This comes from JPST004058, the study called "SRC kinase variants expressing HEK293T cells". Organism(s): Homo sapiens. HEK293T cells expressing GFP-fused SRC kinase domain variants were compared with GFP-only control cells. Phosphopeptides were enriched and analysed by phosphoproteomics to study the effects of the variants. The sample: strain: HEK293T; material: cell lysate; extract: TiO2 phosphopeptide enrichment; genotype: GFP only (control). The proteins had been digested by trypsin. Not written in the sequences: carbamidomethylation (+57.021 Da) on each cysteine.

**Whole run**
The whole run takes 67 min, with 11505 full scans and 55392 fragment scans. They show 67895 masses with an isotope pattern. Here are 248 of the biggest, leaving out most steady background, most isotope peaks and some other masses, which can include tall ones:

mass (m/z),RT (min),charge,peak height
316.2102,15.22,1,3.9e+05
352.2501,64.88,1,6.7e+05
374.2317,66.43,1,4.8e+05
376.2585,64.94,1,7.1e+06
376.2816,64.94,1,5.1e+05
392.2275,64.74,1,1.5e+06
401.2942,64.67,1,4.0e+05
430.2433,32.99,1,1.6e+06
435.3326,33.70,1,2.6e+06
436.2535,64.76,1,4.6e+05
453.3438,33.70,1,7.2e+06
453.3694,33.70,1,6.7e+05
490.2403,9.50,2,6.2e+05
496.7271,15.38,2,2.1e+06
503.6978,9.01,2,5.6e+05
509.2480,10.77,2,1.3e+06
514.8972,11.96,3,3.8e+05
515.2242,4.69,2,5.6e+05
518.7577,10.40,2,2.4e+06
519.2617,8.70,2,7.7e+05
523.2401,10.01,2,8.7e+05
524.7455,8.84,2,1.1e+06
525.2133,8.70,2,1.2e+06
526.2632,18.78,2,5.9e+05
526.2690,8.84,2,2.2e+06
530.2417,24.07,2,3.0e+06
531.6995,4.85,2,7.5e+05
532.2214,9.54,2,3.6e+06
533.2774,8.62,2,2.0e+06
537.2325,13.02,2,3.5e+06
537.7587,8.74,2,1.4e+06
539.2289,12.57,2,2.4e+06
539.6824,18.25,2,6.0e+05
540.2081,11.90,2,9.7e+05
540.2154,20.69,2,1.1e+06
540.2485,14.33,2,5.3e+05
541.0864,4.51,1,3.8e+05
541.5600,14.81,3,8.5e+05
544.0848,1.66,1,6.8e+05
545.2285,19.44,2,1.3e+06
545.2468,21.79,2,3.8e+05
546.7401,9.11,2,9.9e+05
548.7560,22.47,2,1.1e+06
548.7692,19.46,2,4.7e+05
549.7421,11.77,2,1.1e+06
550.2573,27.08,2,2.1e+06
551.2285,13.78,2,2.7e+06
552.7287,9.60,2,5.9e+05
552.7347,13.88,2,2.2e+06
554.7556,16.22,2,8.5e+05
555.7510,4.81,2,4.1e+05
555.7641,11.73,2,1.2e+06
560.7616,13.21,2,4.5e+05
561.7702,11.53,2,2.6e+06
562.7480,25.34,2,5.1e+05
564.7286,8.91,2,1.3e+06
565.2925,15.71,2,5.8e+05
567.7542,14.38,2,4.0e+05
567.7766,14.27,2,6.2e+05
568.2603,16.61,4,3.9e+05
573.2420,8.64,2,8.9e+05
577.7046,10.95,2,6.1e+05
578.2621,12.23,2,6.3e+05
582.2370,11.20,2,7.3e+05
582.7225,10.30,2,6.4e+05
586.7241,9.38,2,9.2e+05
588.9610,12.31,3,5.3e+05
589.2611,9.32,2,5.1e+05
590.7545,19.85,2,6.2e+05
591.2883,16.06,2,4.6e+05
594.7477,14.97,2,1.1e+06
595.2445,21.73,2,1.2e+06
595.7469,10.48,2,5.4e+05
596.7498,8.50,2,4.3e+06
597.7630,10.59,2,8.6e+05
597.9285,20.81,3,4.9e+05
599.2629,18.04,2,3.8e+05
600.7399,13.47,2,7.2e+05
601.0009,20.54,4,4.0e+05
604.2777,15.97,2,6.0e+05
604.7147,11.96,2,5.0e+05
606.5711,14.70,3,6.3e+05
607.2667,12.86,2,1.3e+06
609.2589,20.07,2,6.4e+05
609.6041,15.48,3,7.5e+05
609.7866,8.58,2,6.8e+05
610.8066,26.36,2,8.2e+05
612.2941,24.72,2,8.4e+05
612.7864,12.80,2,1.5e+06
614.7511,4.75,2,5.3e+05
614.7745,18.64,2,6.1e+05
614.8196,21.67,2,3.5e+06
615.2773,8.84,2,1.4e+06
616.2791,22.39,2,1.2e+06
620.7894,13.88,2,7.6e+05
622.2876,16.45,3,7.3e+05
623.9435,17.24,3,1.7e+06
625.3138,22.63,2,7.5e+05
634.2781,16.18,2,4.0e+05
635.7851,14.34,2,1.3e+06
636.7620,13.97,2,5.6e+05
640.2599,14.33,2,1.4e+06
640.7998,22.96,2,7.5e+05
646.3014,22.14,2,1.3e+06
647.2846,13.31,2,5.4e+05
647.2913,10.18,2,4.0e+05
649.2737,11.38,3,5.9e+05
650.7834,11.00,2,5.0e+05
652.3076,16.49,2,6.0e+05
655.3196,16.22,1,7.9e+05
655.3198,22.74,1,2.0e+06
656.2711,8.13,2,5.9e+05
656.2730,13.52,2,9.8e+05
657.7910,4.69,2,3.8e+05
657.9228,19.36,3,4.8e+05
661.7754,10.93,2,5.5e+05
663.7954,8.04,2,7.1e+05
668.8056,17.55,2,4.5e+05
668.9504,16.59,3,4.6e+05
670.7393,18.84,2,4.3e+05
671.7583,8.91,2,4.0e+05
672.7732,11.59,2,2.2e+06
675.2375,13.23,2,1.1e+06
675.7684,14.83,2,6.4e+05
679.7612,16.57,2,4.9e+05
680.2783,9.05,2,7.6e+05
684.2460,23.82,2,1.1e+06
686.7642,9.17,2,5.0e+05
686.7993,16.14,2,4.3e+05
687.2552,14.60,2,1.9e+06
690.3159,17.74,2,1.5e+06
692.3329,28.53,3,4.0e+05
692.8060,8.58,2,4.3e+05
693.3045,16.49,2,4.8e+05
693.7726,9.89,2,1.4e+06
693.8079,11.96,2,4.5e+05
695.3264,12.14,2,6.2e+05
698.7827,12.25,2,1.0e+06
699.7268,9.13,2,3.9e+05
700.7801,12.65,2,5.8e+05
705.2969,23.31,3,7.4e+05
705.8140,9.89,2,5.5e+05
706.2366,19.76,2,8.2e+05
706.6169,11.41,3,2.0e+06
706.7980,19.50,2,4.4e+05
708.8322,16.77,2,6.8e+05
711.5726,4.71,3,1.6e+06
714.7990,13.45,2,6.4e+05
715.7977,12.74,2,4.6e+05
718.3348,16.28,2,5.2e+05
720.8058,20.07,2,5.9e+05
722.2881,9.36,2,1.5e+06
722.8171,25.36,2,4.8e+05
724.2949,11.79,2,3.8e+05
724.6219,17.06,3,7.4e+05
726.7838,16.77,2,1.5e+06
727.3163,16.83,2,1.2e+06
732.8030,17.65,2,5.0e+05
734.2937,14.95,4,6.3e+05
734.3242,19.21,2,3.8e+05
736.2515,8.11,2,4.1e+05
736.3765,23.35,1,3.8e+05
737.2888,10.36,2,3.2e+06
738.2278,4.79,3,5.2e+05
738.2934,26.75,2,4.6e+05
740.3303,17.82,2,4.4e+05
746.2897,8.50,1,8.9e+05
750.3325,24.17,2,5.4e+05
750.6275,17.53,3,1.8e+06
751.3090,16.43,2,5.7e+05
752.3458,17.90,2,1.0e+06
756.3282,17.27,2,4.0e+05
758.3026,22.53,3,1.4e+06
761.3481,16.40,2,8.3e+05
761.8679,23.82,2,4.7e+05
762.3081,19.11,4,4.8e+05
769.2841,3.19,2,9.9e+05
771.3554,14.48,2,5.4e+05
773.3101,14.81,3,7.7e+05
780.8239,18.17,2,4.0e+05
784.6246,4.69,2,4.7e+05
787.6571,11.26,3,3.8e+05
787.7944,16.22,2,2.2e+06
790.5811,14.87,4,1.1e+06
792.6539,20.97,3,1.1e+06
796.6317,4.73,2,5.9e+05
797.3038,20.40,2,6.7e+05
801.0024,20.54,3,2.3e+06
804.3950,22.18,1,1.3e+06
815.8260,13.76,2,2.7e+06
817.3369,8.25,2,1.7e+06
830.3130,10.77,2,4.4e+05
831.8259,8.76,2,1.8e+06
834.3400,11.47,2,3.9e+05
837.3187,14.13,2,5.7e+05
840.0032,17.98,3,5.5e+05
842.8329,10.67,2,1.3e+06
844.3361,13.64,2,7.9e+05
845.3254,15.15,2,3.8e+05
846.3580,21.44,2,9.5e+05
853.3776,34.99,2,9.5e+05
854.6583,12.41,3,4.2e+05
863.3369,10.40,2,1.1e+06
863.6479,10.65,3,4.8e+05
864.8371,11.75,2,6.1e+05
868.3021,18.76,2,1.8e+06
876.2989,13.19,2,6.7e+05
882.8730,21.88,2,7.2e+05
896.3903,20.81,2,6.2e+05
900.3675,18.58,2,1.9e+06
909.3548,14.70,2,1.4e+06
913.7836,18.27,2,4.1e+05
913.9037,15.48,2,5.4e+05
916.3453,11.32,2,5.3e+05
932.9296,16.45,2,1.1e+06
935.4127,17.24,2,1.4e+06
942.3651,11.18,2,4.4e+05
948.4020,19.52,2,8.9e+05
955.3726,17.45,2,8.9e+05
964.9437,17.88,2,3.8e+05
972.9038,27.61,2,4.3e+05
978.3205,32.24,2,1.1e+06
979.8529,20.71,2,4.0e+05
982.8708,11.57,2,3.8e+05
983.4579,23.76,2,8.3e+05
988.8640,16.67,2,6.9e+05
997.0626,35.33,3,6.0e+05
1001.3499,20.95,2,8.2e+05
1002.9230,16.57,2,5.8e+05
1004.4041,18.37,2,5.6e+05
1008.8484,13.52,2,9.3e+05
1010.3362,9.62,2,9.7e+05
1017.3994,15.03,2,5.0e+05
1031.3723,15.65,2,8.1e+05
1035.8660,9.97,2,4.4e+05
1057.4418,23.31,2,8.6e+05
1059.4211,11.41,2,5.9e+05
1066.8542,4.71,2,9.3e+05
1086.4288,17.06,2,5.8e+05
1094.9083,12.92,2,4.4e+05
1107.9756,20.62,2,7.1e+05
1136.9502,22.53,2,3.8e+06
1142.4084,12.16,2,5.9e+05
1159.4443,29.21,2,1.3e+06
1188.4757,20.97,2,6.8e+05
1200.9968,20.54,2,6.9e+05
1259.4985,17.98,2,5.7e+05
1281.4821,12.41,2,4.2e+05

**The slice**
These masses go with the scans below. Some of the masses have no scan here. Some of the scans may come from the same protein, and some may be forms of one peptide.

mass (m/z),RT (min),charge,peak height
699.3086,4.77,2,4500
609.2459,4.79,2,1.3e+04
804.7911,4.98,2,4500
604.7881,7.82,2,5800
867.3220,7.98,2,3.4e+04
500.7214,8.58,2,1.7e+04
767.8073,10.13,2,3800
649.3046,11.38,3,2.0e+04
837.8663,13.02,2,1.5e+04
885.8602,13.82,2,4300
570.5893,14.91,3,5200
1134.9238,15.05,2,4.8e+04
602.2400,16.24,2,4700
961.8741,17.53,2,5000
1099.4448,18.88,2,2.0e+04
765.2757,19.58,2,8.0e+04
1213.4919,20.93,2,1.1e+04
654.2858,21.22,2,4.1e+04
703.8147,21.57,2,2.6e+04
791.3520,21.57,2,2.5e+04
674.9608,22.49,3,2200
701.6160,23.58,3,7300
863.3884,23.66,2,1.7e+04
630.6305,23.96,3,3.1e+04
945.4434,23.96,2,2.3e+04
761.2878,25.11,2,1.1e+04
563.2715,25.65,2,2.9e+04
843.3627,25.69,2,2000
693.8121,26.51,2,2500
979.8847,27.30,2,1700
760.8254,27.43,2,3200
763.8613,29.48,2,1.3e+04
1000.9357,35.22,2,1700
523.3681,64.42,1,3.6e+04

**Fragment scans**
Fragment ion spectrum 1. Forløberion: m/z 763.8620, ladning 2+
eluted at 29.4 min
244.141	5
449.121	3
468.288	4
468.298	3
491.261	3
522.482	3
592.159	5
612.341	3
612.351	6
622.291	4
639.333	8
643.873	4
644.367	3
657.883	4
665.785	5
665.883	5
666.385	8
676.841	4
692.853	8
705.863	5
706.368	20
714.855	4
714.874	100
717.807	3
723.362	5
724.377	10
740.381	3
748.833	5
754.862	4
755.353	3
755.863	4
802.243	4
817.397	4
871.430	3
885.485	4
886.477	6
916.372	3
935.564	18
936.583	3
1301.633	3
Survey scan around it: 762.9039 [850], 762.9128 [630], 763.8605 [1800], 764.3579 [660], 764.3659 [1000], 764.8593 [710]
Matched peaks: y4 at 468.30, y6 +GS at 612.35, y9 +PII at 935.56, y9^2+ at 468.29, b4 at 592.16, b7-98 at 817.40, parent-98^2+ at 714.87, parent-18^2+ at 754.86, parent-17^2+ at 755.35
Proposed peptide: RS(ph)TS(ph)PIIGSPPVR (0.60); or RST(ph)S(ph)PIIGSPPVR (0.25)
Localization is not certain.
From: Protein PAT1 homolog 1 (PATL1, Q86TB9)

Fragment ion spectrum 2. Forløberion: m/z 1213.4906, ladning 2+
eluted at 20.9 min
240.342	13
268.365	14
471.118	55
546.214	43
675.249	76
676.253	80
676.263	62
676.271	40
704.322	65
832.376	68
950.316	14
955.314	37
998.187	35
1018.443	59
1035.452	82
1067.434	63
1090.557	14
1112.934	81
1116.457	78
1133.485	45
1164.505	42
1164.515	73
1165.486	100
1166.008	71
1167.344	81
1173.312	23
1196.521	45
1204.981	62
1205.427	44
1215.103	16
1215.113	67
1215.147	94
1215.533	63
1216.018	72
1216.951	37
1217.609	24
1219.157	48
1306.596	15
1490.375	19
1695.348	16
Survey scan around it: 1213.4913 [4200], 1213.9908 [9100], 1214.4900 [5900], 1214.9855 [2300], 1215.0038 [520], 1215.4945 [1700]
Matched peaks: y6 at 704.32, y8 +AG at 832.38, y10 +GE at 1018.44, y22^2+ at 1112.93, b7 at 546.21, b8 +E at 675.25, y21-98^2+ at 1035.45, b14-98 at 1196.52, parent-98^2+ at 1164.51, parent-17^2+ at 1204.98
Proposed peptide: SGGGTGEEPGS(ph)QGLNGEAGPEDSTR (0.85)
From: Protein phosphatase 1G (PPM1G, O15355)

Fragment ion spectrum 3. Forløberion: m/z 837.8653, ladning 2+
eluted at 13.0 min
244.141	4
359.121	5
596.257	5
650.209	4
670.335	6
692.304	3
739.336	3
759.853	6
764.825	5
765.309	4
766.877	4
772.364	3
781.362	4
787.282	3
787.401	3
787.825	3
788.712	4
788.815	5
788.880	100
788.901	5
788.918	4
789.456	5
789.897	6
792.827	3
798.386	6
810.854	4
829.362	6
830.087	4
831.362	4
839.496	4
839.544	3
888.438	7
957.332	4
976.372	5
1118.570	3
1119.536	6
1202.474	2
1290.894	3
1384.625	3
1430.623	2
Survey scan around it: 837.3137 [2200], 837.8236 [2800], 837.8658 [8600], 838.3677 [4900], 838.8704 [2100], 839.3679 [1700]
Matched peaks: y6 at 787.28, b2 +RS at 244.14, b7 at 787.40, b8 +T at 888.44, b13^2+ at 764.83, b13-98 at 1430.62, parent-98^2+ at 788.88, parent-17^2+ at 829.36
Proposed peptide: RSEVVESTTES(ph)QDK (0.55); or RSEVVESTT(ph)ESQDK (0.35)
Localization is not certain.
From: Telomere-associated protein RIF1 (RIF1, Q5UIP0)

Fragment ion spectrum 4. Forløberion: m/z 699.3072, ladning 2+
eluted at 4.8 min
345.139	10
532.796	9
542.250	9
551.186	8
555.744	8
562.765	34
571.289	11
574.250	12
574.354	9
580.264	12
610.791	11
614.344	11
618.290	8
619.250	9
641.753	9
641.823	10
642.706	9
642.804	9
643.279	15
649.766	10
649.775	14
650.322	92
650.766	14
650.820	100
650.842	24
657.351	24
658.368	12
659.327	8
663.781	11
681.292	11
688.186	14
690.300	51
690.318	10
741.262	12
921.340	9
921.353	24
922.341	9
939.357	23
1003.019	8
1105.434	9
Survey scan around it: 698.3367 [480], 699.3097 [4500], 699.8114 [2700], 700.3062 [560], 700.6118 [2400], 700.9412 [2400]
Matched peaks: y6 at 657.35, y10^2+ at 562.77, y12^2+ +SD at 663.78, b6 at 574.25, b7 +S(ph) at 741.26, b9 +PT at 939.36, y11-98^2+ at 571.29, b7-98 at 643.28, b9-18 at 921.34, b9-17 at 922.34, b11-18 at 1105.43, parent-98^2+ at 650.32, parent-18^2+ at 690.30, parent-98^2+ 13C at 650.82
Proposed peptide: ASDGSRS(ph)PTPSQK (0.95)
From: E3 ubiquitin-protein ligase PDZRN3 (PDZRN3, Q9UPQ7)

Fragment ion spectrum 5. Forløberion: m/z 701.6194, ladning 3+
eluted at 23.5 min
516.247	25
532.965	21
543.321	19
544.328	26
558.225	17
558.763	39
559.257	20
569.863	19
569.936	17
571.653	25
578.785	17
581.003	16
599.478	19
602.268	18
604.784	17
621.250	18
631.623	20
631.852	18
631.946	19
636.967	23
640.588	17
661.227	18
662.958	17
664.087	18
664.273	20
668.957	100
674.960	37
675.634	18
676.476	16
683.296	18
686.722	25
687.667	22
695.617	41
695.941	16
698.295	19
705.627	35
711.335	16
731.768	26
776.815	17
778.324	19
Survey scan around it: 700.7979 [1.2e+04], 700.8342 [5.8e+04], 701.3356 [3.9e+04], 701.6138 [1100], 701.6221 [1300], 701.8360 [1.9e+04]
Matched peaks: y5 at 543.32, y9^2+ at 558.76, y13^2+ at 776.82, y16^3+ +GDH at 621.25, b14-98^2+ at 731.77, parent-98^3+ at 668.96, parent-18^3+ at 695.62, parent-17^3+ at 695.94
Proposed peptide: (ac)-AAGGDHGS(ph)PDSY(ph)RSPLASR (0.35); or (ac)-AAGGDHGS(ph)PDSYRS(ph)PLASR (0.15)
Localization is not certain.
From: Adenylosuccinate lyase (ADSL, P30566), if the peptide is right

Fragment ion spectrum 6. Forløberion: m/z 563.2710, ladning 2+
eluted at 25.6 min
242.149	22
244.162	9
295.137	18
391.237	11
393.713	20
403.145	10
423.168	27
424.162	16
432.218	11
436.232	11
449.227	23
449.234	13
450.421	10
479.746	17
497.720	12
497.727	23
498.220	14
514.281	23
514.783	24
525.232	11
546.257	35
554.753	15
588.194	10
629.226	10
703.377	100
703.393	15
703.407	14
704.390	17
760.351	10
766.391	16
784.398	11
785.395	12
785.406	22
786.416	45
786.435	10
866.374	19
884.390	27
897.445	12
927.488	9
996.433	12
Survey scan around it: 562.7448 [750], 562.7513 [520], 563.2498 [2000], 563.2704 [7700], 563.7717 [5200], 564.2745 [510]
Matched peaks: y2 +PK at 244.16, y3 +F at 391.24, y6 +PNT at 703.38, y7 +T(ph) at 884.39, b2 +LQ at 242.15, b3 +T(ph) at 423.17, y7-98 at 786.42, y7-18 at 866.37, y7-98^2+ at 393.71, y8-18^2+ at 497.72, y8-17^2+ at 498.22, b7-98 at 784.40, parent-98^2+ at 514.28, parent-17^2+ at 554.75, parent-98^2+ 13C at 514.78
Proposed peptide: LQT(ph)PNTFPK (0.99)
From: Nucleolar and coiled-body phosphoprotein 1 (NOLC1, Q14978)

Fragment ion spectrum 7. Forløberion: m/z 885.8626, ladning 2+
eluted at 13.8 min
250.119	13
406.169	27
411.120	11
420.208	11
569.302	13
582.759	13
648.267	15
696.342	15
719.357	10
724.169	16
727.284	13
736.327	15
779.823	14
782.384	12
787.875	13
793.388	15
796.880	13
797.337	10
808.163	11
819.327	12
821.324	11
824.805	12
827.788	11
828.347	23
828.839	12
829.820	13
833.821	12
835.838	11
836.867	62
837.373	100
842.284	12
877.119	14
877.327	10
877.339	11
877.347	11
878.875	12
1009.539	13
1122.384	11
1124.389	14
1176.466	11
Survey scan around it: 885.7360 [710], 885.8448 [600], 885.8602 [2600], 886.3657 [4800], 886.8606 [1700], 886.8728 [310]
Matched peaks: y12^2+ at 779.82, y13^2+ +P at 828.35, b7 at 793.39, y13-18^2+ at 819.33, parent-98^2+ at 836.87, parent-17^2+ at 877.35, parent-98^2+ 13C at 837.37
Proposed peptide: DPTHDVKT(ph)PNT(ph)ETR (0.30); or DPTHDVKT(ph)PNTET(ph)R (0.30)
Localization is not certain.
From: Cytoskeleton-associated protein 2 (CKAP2, Q8WWK9), if the peptide is right

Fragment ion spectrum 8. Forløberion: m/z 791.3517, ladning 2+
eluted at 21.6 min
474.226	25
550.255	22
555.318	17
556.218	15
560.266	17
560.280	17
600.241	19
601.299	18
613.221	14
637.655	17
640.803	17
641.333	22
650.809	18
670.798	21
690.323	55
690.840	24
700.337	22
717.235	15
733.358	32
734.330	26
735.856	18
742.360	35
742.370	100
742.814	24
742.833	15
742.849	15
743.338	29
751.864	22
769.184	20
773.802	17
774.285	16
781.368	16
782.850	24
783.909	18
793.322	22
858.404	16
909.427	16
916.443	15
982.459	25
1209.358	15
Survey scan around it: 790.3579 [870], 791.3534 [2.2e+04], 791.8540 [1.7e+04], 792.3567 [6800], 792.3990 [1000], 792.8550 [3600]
Matched peaks: y10 at 982.46, y11^2+ +H at 560.27, y13^2+ +PY at 690.32, b5 at 600.24, y13-98^2+ at 641.33, parent-98^2+ at 742.36, parent-17^2+ at 782.85
Proposed peptide: SDPYHATS(ph)GALSPAK (0.20); or SDPYHAT(ph)SGALSPAK (0.20); or SDPYHATSGALS(ph)PAK (0.20)
Localization is not certain.
From: Gap junction alpha-1 protein (GJA1, P17302), if the peptide is right

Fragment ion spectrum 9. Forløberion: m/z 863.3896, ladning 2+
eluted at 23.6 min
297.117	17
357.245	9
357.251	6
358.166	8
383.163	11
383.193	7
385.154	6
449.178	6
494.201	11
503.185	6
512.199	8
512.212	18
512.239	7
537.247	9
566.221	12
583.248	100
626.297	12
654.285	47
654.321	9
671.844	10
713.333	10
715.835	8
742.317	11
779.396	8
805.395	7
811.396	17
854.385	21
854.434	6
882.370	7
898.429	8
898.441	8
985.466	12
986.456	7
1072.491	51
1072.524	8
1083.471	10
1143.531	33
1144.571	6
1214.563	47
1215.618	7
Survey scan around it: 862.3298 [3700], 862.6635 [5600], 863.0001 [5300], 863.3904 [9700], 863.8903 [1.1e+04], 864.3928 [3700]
Matched peaks: y3 +PIK at 357.25, y7 at 811.40, y8 +S at 898.43, y9 +S at 985.47, y10 +S at 1072.49, y11 +A at 1143.53, y12 +A at 1214.56, b3 +(pyro)-QGQ at 297.12, b5 +SQ at 512.21, b6 +A at 583.25, b7 +A at 654.29, b5-18 at 494.20, b6-17 at 566.22, b12-18 at 1083.47, parent-18^2+ at 854.39
Proposed peptide: (pyro)-QGQSQAASSSSVTS(ph)PIK (0.85); or (pyro)-QGQSQAASSSS(ph)VTSPIK (0.10); or (pyro)-QGQSQAASSSSVT(ph)SPIK (0.05)
Localization is not certain.
From: Cyclin-T2 (CCNT2, O60583)

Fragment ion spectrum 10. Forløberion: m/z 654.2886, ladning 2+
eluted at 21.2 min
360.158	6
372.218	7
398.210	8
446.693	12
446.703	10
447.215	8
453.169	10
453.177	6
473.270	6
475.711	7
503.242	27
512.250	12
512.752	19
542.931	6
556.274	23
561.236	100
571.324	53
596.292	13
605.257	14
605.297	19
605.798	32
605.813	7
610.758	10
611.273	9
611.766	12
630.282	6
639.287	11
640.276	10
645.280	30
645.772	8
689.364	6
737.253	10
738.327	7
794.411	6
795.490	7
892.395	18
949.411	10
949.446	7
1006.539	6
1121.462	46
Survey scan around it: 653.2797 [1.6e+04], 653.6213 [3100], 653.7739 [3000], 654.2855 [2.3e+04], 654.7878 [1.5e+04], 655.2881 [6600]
Matched peaks: y3 +NHK at 398.21, y6 +S(ph)GD at 737.25, y6-98 at 639.29, parent-98^2+ at 605.30, parent-18^2+ at 645.28, parent-17^2+ at 645.77
Proposed peptide: ELLQSS(ph)GDNHK (0.45); or ELLQS(ph)SGDNHK (0.15)
Localization is not certain.
From: Protein mono-ADP-ribosyltransferase PARP16 (PARP16, Q8N5Y8), if the peptide is right

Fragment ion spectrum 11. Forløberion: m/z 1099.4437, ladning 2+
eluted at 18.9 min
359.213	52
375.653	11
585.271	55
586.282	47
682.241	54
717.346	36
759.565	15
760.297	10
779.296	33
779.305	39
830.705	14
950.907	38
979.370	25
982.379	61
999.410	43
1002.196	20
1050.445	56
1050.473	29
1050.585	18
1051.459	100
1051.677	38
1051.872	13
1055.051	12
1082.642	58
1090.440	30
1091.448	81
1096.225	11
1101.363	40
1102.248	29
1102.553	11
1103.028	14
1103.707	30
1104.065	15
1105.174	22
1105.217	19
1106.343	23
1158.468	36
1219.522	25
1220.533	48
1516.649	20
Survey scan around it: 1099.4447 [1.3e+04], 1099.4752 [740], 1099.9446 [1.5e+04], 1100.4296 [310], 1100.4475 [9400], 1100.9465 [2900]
Matched peaks: y6 at 717.35, y10 at 1219.52, y13 +PAE at 1516.65, b6 at 682.24, b7 +P at 779.30, b9 +AE at 979.37, parent-98^2+ at 1050.45, parent-18^2+ at 1090.44
Proposed peptide: LSEGS(ph)QPAEEEEDQETPSR (0.40); or LS(ph)EGSQPAEEEEDQETPSR (0.20)
Localization is not certain.
From: Apoptotic chromatin condensation inducer in the nucleus (ACIN1, Q9UKV3), if the peptide is right

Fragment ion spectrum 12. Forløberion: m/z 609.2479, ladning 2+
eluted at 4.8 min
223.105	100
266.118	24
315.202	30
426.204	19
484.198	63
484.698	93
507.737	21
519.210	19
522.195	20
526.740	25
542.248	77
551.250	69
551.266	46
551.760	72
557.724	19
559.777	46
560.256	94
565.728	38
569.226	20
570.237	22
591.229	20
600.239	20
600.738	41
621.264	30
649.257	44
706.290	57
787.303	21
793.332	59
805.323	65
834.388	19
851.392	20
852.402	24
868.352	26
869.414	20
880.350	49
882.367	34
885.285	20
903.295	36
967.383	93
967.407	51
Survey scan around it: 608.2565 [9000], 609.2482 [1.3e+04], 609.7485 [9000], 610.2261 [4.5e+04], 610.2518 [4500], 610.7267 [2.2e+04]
Matched peaks: y3 +PAK at 315.20, y5 +SS(ph) at 569.23, y6 +H at 706.29, y7 +S at 793.33, y8 +S at 880.35, y9 +S at 967.38, y9^2+ at 484.20, y10^2+ +Y at 565.73, b6 at 649.26, b8 +SS(ph) at 903.30, y9-98 at 869.41, b8-98 at 805.32, b8-18 at 885.29, a2 at 223.11, a6 at 621.26, parent-98^2+ at 560.26, parent-18^2+ at 600.24, parent-17^2+ at 600.74
Proposed peptide: SYSSSHSS(ph)PAK (0.85); or SYSSSHS(ph)SPAK (0.15)
Localization is not certain.
From: Inactive tyrosine-protein kinase PEAK1 (PEAK1, Q9H792)

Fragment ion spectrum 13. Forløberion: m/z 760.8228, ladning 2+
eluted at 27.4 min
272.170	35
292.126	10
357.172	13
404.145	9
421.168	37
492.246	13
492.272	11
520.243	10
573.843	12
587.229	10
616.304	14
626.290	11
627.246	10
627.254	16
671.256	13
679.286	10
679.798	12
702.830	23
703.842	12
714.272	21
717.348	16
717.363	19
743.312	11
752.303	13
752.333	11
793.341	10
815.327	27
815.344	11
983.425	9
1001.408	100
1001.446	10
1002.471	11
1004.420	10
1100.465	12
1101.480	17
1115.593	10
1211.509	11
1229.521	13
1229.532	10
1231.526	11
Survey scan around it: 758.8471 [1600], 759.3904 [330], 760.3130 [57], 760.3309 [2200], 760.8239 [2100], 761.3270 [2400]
Matched peaks: y2 +PR at 272.17, y5 +STS(ph) at 627.25, y6 +S at 714.27, y7 +T at 815.33, y8 +W at 1001.41, y9 +V at 1100.47, y10 +E at 1229.52, y11^2+ +Q at 679.29, b2 +YQ at 292.13, b3 +E at 421.17, b4 +V at 520.24, y6-98 at 616.30, y7-98 at 717.35, y10-18 at 1211.51, b3-17 at 404.15, a4 at 492.25, parent-17^2+ at 752.30, internal QEV at 357.17
Proposed peptide: YQEVWTSSTS(ph)PR (0.95)
From: Inactive tyrosine-protein kinase PEAK1 (PEAK1, Q9H792)

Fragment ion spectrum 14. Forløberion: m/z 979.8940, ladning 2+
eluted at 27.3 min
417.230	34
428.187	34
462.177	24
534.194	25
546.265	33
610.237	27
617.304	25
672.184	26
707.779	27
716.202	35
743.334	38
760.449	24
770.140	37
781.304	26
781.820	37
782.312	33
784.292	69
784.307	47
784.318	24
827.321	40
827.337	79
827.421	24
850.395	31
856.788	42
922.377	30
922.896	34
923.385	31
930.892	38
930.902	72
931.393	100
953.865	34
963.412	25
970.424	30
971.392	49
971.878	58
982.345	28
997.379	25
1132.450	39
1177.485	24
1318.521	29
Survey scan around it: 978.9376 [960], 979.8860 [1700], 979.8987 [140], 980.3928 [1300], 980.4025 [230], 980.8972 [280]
Matched peaks: y4 at 546.27, y5 +A at 617.30, y6 +S(ph) at 784.29, y9 +ANY at 1132.45, y10 +W at 1318.52, b7 at 827.34, y11-18^2+ at 707.78, parent-98^2+ at 930.90, parent-17^2+ at 971.39
Proposed peptide: (pyro)-QASEQNWANYS(ph)AEQNR (0.80); or (pyro)-QASEQNWANY(ph)SAEQNR (0.10)
Localization is not certain.
From: Gap junction alpha-1 protein (GJA1, P17302)

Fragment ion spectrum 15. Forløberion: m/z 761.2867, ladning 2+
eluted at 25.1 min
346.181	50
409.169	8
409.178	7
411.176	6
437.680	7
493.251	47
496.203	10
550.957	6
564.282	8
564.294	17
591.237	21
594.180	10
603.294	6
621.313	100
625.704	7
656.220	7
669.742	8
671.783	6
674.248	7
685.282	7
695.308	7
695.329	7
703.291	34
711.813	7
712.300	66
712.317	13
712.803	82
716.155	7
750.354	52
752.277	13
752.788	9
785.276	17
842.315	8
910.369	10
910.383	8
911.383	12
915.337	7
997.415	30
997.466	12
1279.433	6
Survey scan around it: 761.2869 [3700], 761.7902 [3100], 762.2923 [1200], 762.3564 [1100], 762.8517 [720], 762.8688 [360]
Matched peaks: y4 at 346.18, y5 +F at 493.25, y6 +A at 564.29, y7 +G at 621.31, y8 +E at 750.35, y9 +C at 910.38, y10 +S at 997.42, y12 +S(ph)D at 1279.43, y12-98^2+ at 591.24, b5-18 at 594.18, b6-98 at 674.25, parent-98^2+ at 712.30, parent-18^2+ at 752.28, parent-17^2+ at 752.79, parent-98^2+ 13C at 712.80
Proposed peptide: ELS(ph)DSCEGAFGGGR (0.95)
From: Serine/threonine-protein kinase WNK2 (WNK2, Q9Y3S1)

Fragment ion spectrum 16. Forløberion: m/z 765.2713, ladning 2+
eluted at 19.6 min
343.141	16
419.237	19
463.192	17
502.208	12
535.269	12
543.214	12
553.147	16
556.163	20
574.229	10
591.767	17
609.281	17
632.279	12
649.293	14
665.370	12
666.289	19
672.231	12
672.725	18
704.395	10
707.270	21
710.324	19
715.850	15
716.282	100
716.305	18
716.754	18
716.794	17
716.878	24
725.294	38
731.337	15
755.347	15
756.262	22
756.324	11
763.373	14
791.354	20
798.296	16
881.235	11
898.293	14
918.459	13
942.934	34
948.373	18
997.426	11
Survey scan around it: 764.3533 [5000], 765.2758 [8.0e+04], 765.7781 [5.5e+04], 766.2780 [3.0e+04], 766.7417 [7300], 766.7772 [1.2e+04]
Matched peaks: y3 +IMR at 419.24, y5 +DD at 649.29, y10^2+ at 672.23, b7 at 881.24, b9^2+ +DD at 556.16, y5-17 at 632.28, y8-98 at 948.37, y9-98^2+ at 543.21, b8-98 at 898.29, parent-98^2+ at 716.28, parent-18^2+ at 756.26
Proposed peptide: VSCHDS(ph)DDDIMR (0.85)
From: Nucleolar protein 8 (NOL8, Q76FK4)

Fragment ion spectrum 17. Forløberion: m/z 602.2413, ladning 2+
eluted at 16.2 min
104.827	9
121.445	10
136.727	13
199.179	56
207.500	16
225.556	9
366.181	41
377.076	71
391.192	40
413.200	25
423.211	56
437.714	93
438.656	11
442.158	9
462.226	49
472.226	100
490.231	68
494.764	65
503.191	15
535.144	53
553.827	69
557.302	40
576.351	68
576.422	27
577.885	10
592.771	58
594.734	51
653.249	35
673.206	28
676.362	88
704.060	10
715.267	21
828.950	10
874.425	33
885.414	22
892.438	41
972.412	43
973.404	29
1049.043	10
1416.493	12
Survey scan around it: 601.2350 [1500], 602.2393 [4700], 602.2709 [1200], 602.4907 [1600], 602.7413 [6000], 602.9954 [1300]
Matched peaks: y3 +ESR at 391.19, y4 +A at 462.23, y6 +TL at 676.36, y8 +S(ph)E at 972.41, y5-18 at 557.30, y8-98 at 874.43, y8-98^2+ at 437.71
Proposed peptide: ACS(ph)ETLAESR (0.90)
From: Zinc finger protein 839 (ZNF839, A8K0R7)

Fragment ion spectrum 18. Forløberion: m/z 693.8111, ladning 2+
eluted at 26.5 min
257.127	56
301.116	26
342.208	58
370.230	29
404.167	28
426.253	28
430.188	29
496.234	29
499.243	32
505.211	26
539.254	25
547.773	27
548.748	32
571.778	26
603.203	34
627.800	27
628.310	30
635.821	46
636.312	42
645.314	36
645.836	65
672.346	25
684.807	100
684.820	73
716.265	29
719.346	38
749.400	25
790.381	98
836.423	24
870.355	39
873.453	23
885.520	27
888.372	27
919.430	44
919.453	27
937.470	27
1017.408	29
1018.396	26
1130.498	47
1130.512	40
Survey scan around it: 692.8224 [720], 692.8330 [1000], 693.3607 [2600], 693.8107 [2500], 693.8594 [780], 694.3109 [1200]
Matched peaks: y4 at 603.20, y7 +ATL at 888.37, y8 +E at 1017.41, y9 +L at 1130.50, b3 +AGQ at 257.13, y3-98 at 404.17, y6-98 at 719.35, y7-98 at 790.38, y7-18 at 870.36, y8-98 at 919.43, parent-18^2+ at 684.81
Proposed peptide: AGQLEATLTS(ph)CR (0.65); or AGQLEATLT(ph)SCR (0.25); or AGQLEAT(ph)LTSCR (0.05)
Localization is not certain.
From: Protein Hook homolog 2 (HOOK2, Q96ED9)

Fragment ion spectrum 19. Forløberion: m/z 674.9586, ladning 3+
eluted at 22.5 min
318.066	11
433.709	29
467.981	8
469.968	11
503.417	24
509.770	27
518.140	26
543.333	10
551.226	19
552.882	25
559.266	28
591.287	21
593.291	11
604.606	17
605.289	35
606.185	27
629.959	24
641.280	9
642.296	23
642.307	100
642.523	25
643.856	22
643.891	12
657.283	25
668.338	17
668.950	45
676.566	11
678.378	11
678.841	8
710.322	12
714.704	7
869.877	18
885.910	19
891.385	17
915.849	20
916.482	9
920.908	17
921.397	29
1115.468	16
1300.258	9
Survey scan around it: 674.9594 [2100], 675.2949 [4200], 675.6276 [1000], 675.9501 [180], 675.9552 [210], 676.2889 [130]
Matched peaks: y5 at 543.33, y6 +S(ph) at 710.32, y7^2+ +R at 433.71, y16^2+ at 891.39, b6 at 551.23, b13^2+ at 657.28, y9-98^2+ at 509.77, parent-98^3+ at 642.31, parent-18^3+ at 668.95
Proposed peptide: (ac)-AAGGDHGSPDSYRS(ph)PLASR (0.75); or (ac)-AAGGDHGSPDSYRSPLAS(ph)R (0.05)
Localization is not certain.
From: Adenylosuccinate lyase (ADSL, P30566)

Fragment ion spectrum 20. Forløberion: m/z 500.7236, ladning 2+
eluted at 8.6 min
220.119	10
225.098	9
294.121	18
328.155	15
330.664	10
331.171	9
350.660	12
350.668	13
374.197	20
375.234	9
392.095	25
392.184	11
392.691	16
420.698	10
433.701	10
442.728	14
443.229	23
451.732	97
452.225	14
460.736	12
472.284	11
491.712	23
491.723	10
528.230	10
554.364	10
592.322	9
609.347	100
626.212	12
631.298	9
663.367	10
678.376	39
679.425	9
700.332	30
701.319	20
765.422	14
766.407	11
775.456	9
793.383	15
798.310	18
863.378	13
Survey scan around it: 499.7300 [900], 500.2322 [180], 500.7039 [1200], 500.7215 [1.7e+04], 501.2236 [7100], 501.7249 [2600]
Matched peaks: y3 +ISR at 375.23, y5 +PH at 609.35, y7 +SS(ph) at 863.38, b2 +HS at 225.10, b3 +S(ph) at 392.10, b5 +PH at 626.21, y5-17 at 592.32, y6-98 at 678.38, b3-98 at 294.12, b5-98 at 528.23, parent-98^2+ at 451.73, parent-18^2+ at 491.71
Proposed peptide: HSS(ph)PHISR (0.98)
From: Cyclin-T2 (CCNT2, O60583)

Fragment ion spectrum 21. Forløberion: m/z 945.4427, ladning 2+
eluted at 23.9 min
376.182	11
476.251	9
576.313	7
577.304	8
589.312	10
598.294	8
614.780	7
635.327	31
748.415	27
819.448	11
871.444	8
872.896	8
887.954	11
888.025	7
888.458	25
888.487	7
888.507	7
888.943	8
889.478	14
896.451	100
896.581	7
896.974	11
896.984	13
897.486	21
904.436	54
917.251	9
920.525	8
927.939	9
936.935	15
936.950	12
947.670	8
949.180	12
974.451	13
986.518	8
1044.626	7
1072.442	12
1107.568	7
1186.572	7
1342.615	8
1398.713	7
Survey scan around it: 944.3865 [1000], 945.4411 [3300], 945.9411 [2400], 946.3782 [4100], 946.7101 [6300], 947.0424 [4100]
Matched peaks: y3 +DNK at 376.18, y9 at 904.44, b5 at 635.33, b6 +L at 748.42, b7 +A at 819.45, y14-98 at 1398.71, parent-98^2+ at 896.45, parent-17^2+ at 936.94
Proposed peptide: HQQQLLAS(ph)PGSSTVDNK (0.90)
From: Exportin-4 (XPO4, Q9C0E2)

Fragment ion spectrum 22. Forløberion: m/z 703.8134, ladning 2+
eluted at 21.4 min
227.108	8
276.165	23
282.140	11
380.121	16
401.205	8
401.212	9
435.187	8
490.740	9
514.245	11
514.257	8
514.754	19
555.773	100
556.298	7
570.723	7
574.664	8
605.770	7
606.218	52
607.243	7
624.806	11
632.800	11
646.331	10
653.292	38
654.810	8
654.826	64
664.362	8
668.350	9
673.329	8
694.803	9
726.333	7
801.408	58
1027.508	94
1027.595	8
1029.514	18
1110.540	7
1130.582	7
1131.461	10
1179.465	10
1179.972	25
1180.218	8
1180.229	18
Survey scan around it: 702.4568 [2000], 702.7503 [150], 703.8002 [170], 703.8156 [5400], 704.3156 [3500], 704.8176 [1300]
Matched peaks: y2 +TR at 276.17, y7 at 801.41, y7^2+ at 401.21, y9 +PE at 1027.51, y9^2+ at 514.26, y11^2+ +PT(ph) at 653.29, b3 +TPT(ph) at 380.12, b5 +PE at 606.22, b10 at 1131.46, y10-98 at 1110.54, y10-98^2+ at 555.77, b3-98 at 282.14, parent-98^2+ at 654.83, parent-18^2+ at 694.80
Proposed peptide: TPT(ph)PEPAEVETR (0.90)
From: Nuclear receptor-binding protein (NRBP1, Q9UHY1)

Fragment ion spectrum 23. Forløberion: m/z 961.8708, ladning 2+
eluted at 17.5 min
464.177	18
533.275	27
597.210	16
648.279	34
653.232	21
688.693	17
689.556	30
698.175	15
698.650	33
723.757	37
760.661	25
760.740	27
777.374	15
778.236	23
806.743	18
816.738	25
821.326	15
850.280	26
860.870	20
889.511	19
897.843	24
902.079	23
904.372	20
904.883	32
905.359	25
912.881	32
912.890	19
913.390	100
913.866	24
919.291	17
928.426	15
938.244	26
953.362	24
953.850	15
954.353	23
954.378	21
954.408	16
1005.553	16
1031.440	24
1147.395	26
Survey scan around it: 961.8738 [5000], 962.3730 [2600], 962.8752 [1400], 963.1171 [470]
Matched peaks: y5 at 648.28, b5 at 653.23, b7 +S(ph)V at 919.29, b9 +DI at 1147.40, b7-98 at 821.33, parent-98^2+ at 912.89, parent-17^2+ at 953.36
Proposed peptide: NKS(ph)NES(ph)VDIQDQEEK (0.90)
From: Telomere-associated protein RIF1 (RIF1, Q5UIP0)

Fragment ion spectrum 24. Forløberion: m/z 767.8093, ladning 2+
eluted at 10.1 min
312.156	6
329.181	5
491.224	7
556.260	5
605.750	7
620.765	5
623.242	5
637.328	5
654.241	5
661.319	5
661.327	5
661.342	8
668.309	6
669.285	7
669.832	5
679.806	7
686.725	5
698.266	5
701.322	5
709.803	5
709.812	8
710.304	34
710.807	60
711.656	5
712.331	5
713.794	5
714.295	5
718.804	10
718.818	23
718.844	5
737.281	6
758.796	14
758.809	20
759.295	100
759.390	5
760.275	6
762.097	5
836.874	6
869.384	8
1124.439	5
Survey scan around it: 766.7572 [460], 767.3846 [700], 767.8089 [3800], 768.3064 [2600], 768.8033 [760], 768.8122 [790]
Matched peaks: y10^2+ at 654.24, b3 +QVT at 329.18, b9 at 1124.44, b3-17 at 312.16, b6-18 at 714.30, parent-98^2+ at 718.82, parent-18^2+ at 758.80, parent-17^2+ at 759.30
Proposed peptide: QVTCENS(ph)PKS(ph)PK (0.90)
From: Centromere-associated protein E (CENPE, Q02224)

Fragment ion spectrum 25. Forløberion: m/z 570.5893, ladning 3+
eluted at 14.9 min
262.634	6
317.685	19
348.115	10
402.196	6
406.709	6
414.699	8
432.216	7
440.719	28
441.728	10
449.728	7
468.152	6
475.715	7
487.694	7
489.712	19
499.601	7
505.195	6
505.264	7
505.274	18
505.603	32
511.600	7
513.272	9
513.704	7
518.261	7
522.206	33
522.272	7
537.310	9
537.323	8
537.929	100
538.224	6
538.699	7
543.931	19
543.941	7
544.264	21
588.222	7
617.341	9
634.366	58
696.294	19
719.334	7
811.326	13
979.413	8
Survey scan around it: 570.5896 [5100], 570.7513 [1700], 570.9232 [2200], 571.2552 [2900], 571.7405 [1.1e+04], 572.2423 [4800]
Matched peaks: y5 at 537.31, y6 +P at 634.37, y6^2+ at 317.69, b8^2+ at 538.70, y6-17 at 617.34, b8-98^2+ at 489.71, b13-98^2+ at 719.33, parent-98^3+ at 537.93
Proposed peptide: S(ph)NSLRRDS(ph)PPPPAR (0.35); or SNS(ph)LRRDS(ph)PPPPAR (0.15); or S(ph)NS(ph)LRRDSPPPPAR (0.10)
Localization is not certain.
From: Serine/threonine-protein kinase PAK 4 (PAK4, O96013), if the peptide is right

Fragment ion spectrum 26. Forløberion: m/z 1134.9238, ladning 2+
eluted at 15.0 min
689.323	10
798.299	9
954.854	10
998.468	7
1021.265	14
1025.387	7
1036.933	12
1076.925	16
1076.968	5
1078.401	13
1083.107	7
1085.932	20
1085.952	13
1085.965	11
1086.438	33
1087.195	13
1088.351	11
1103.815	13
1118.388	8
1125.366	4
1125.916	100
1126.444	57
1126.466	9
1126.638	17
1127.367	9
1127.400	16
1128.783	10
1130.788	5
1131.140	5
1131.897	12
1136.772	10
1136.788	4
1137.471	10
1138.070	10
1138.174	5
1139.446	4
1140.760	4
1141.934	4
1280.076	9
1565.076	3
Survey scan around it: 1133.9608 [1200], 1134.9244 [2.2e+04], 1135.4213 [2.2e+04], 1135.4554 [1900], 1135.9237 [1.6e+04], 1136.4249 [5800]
Matched peaks: none made
Proposed peptide: unknown

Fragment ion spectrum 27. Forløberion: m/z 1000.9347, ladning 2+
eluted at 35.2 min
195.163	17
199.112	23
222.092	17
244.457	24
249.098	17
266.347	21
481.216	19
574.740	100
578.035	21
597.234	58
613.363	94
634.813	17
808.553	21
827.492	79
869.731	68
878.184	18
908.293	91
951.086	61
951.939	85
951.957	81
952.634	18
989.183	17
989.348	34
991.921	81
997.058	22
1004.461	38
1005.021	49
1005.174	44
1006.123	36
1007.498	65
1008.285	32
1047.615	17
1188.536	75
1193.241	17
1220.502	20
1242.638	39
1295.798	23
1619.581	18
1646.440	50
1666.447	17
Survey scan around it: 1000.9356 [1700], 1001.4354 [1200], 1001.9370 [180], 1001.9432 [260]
Matched peaks: y5 at 613.36, y7 +TL at 827.49, b9-98 at 989.35, parent-98^2+ at 951.94, parent-18^2+ at 991.92
Proposed peptide: S(ph)QSSHSYDDSTLPLIDR (0.45)
From: Catenin delta-1 (CTNND1, O60716), if the peptide is right

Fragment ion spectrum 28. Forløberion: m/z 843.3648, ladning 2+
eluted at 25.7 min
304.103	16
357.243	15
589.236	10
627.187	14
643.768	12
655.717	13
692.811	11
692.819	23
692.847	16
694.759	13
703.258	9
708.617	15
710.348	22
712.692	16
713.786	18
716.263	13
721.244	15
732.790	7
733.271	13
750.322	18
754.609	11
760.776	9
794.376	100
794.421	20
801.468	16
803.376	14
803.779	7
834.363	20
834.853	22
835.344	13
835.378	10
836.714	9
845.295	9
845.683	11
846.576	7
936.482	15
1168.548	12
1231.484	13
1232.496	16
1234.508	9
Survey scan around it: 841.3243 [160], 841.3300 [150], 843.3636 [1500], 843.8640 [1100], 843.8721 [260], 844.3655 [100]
Matched peaks: y3 +PLK at 357.24, y9 at 1168.55, y11^2+ +TD at 692.82, y12^2+ +D at 750.32, b7 at 733.27, b11-98 at 1231.48, parent-98^2+ at 794.38, parent-18^2+ at 834.36, parent-17^2+ at 834.85, b11-98 13C at 1232.50
Proposed peptide: ADDTDSQSWRS(ph)PLK (0.75); or ADDTDSQS(ph)WRSPLK (0.10)
Localization is not certain.
From: Isoform 8 of Filamin-B (FLNB, O75369-8)

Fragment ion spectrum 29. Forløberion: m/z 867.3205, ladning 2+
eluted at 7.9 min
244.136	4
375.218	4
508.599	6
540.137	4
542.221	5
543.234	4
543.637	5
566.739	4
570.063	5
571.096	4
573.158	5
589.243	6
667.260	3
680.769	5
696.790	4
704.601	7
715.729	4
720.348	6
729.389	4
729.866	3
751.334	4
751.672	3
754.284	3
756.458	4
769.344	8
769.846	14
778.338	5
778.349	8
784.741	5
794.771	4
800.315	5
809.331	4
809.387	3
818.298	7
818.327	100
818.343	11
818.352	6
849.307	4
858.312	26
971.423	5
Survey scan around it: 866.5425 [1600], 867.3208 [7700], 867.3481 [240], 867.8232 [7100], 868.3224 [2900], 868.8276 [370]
Matched peaks: y3 +VEK at 375.22, y4 +S(ph) at 542.22, y8 at 971.42, b12-98^2+ at 680.77, parent-98^2+ at 818.33, parent-18^2+ at 858.31
Proposed peptide: S(ph)RS(ph)GSQGRTDS(ph)VEK (0.15); or S(ph)RSGS(ph)QGRTDS(ph)VEK (0.15); or SRS(ph)GS(ph)QGRTDS(ph)VEK (0.15)
Localization is not certain.
From: Pre-mRNA-splicing factor 38B (PRPF38B, Q5VTL8), if the peptide is right

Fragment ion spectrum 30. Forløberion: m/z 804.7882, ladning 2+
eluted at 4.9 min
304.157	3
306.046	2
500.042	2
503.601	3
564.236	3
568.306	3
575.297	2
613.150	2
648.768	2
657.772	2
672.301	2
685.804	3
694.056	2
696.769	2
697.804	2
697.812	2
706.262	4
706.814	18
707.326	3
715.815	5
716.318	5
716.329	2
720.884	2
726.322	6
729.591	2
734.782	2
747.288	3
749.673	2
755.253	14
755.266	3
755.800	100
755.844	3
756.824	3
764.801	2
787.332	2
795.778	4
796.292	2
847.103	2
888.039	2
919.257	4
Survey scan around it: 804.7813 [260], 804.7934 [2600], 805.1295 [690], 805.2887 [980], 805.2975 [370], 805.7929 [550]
Matched peaks: y2 +ER at 304.16, y4 +RD at 575.30, b7 at 919.26, y5-18 at 672.30, y6-18 at 787.33, b6-98 at 706.26, parent-98^2+ at 755.80, parent-18^2+ at 795.78
Proposed peptide: RS(ph)PSS(ph)EDDRDER (0.40); or RS(ph)PS(ph)SEDDRDER (0.35); or RSPS(ph)S(ph)EDDRDER (0.10)
Localization is not certain.
From: Katanin p80 WD40 repeat-containing subunit B1 (KATNB1, Q9BVA0)

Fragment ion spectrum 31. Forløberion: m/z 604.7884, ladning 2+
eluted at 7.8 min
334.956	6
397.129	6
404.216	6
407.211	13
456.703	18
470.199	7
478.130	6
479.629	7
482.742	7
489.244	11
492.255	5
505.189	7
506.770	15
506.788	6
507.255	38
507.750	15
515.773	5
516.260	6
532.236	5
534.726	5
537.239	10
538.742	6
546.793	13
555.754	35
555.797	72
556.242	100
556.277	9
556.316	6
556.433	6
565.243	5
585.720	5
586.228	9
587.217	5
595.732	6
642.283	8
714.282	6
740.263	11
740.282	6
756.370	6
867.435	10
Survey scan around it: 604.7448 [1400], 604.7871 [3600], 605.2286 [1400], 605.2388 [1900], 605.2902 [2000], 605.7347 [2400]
Matched peaks: b6 at 740.26, b6-98 at 642.28, b8-98 at 867.44, b9-98^2+ at 482.74, parent-98^2+ at 555.80
Proposed peptide: RDS(ph)TEAPKPK (0.60); or RDST(ph)EAPKPK (0.30)
Localization is not certain.
From: Integrator complex subunit 1 (INTS1, Q8N201)

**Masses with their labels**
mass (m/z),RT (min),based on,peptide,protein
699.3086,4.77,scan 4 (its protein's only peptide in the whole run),ASDGSRS(ph)PTPSQK,PDZRN3 (rests on one peptide)
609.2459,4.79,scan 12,SYSSSHSS(ph)PAK (site uncertain),PEAK1
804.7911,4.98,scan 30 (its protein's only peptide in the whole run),RS(ph)PSS(ph)EDDRDER (site uncertain),KATNB1 (rests on one peptide)
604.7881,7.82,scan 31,RDS(ph)TEAPKPK (site uncertain),INTS1
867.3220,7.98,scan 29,S(ph)RS(ph)GSQGRTDS(ph)VEK (only a guess),"PRPF38B, if the peptide is right"
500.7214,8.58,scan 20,HSS(ph)PHISR,CCNT2
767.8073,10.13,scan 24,QVTCENS(ph)PKS(ph)PK,CENPE
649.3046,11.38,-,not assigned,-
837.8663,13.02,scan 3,RSEVVESTTES(ph)QDK (site uncertain),RIF1
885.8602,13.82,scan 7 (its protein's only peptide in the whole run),DPTHDVKT(ph)PNT(ph)ETR (only a guess),"CKAP2, if the peptide is right (rests on one peptide)"
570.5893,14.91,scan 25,S(ph)NSLRRDS(ph)PPPPAR (only a guess),"PAK4, if the peptide is right"
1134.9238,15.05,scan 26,not assigned,-
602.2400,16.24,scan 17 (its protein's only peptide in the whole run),ACS(ph)ETLAESR,ZNF839 (rests on one peptide)
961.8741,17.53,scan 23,NKS(ph)NES(ph)VDIQDQEEK,RIF1
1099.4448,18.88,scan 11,LSEGS(ph)QPAEEEEDQETPSR (only a guess),"ACIN1, if the peptide is right"
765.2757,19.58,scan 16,VSCHDS(ph)DDDIMR,NOL8
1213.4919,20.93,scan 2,SGGGTGEEPGS(ph)QGLNGEAGPEDSTR,PPM1G
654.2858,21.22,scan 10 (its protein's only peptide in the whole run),ELLQSS(ph)GDNHK (only a guess),"PARP16, if the peptide is right (rests on one peptide)"
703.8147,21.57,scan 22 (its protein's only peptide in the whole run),TPT(ph)PEPAEVETR,NRBP1 (rests on one peptide)
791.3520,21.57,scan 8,SDPYHATS(ph)GALSPAK (only a guess),"GJA1, if the peptide is right"
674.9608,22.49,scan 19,(ac)-AAGGDHGSPDSYRS(ph)PLASR (site uncertain),ADSL
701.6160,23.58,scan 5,(ac)-AAGGDHGS(ph)PDSY(ph)RSPLASR (only a guess),"ADSL, if the peptide is right"
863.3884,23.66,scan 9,(pyro)-QGQSQAASSSSVTS(ph)PIK (site uncertain),CCNT2
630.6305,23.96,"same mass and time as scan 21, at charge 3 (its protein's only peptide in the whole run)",HQQQLLAS(ph)PGSSTVDNK,XPO4 (rests on one peptide)
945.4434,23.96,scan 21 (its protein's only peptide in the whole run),HQQQLLAS(ph)PGSSTVDNK,XPO4 (rests on one peptide)
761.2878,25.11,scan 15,ELS(ph)DSCEGAFGGGR,WNK2
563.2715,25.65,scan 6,LQT(ph)PNTFPK,NOLC1
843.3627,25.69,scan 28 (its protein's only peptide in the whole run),ADDTDSQSWRS(ph)PLK (site uncertain),FLNB (rests on one peptide)
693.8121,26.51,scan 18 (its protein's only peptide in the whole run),AGQLEATLTS(ph)CR (site uncertain),HOOK2 (rests on one peptide)
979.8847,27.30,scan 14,(pyro)-QASEQNWANYS(ph)AEQNR (site uncertain),GJA1
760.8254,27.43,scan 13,YQEVWTSSTS(ph)PR,PEAK1
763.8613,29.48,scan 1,RS(ph)TS(ph)PIIGSPPVR (site uncertain),PATL1
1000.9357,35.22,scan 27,S(ph)QSSHSYDDSTLPLIDR (only a guess),"CTNND1, if the peptide is right"
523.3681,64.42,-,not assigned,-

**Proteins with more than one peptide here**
- Scans 3 and 23: 2 peptides of Telomere-associated protein RIF1 (RIF1, Q5UIP0). These scans cover residues 1421-1434 and 1574-1588 of its 2472 residues.
- Scans 9 and 20: 2 peptides of Cyclin-T2 (CCNT2, O60583). These scans cover residues 467-483 and 547-554 of its 730 residues.
- Scans 12 and 13: 2 peptides of Inactive tyrosine-protein kinase PEAK1 (PEAK1, Q9H792). These scans cover residues 531-542 and 723-733 of its 1746 residues.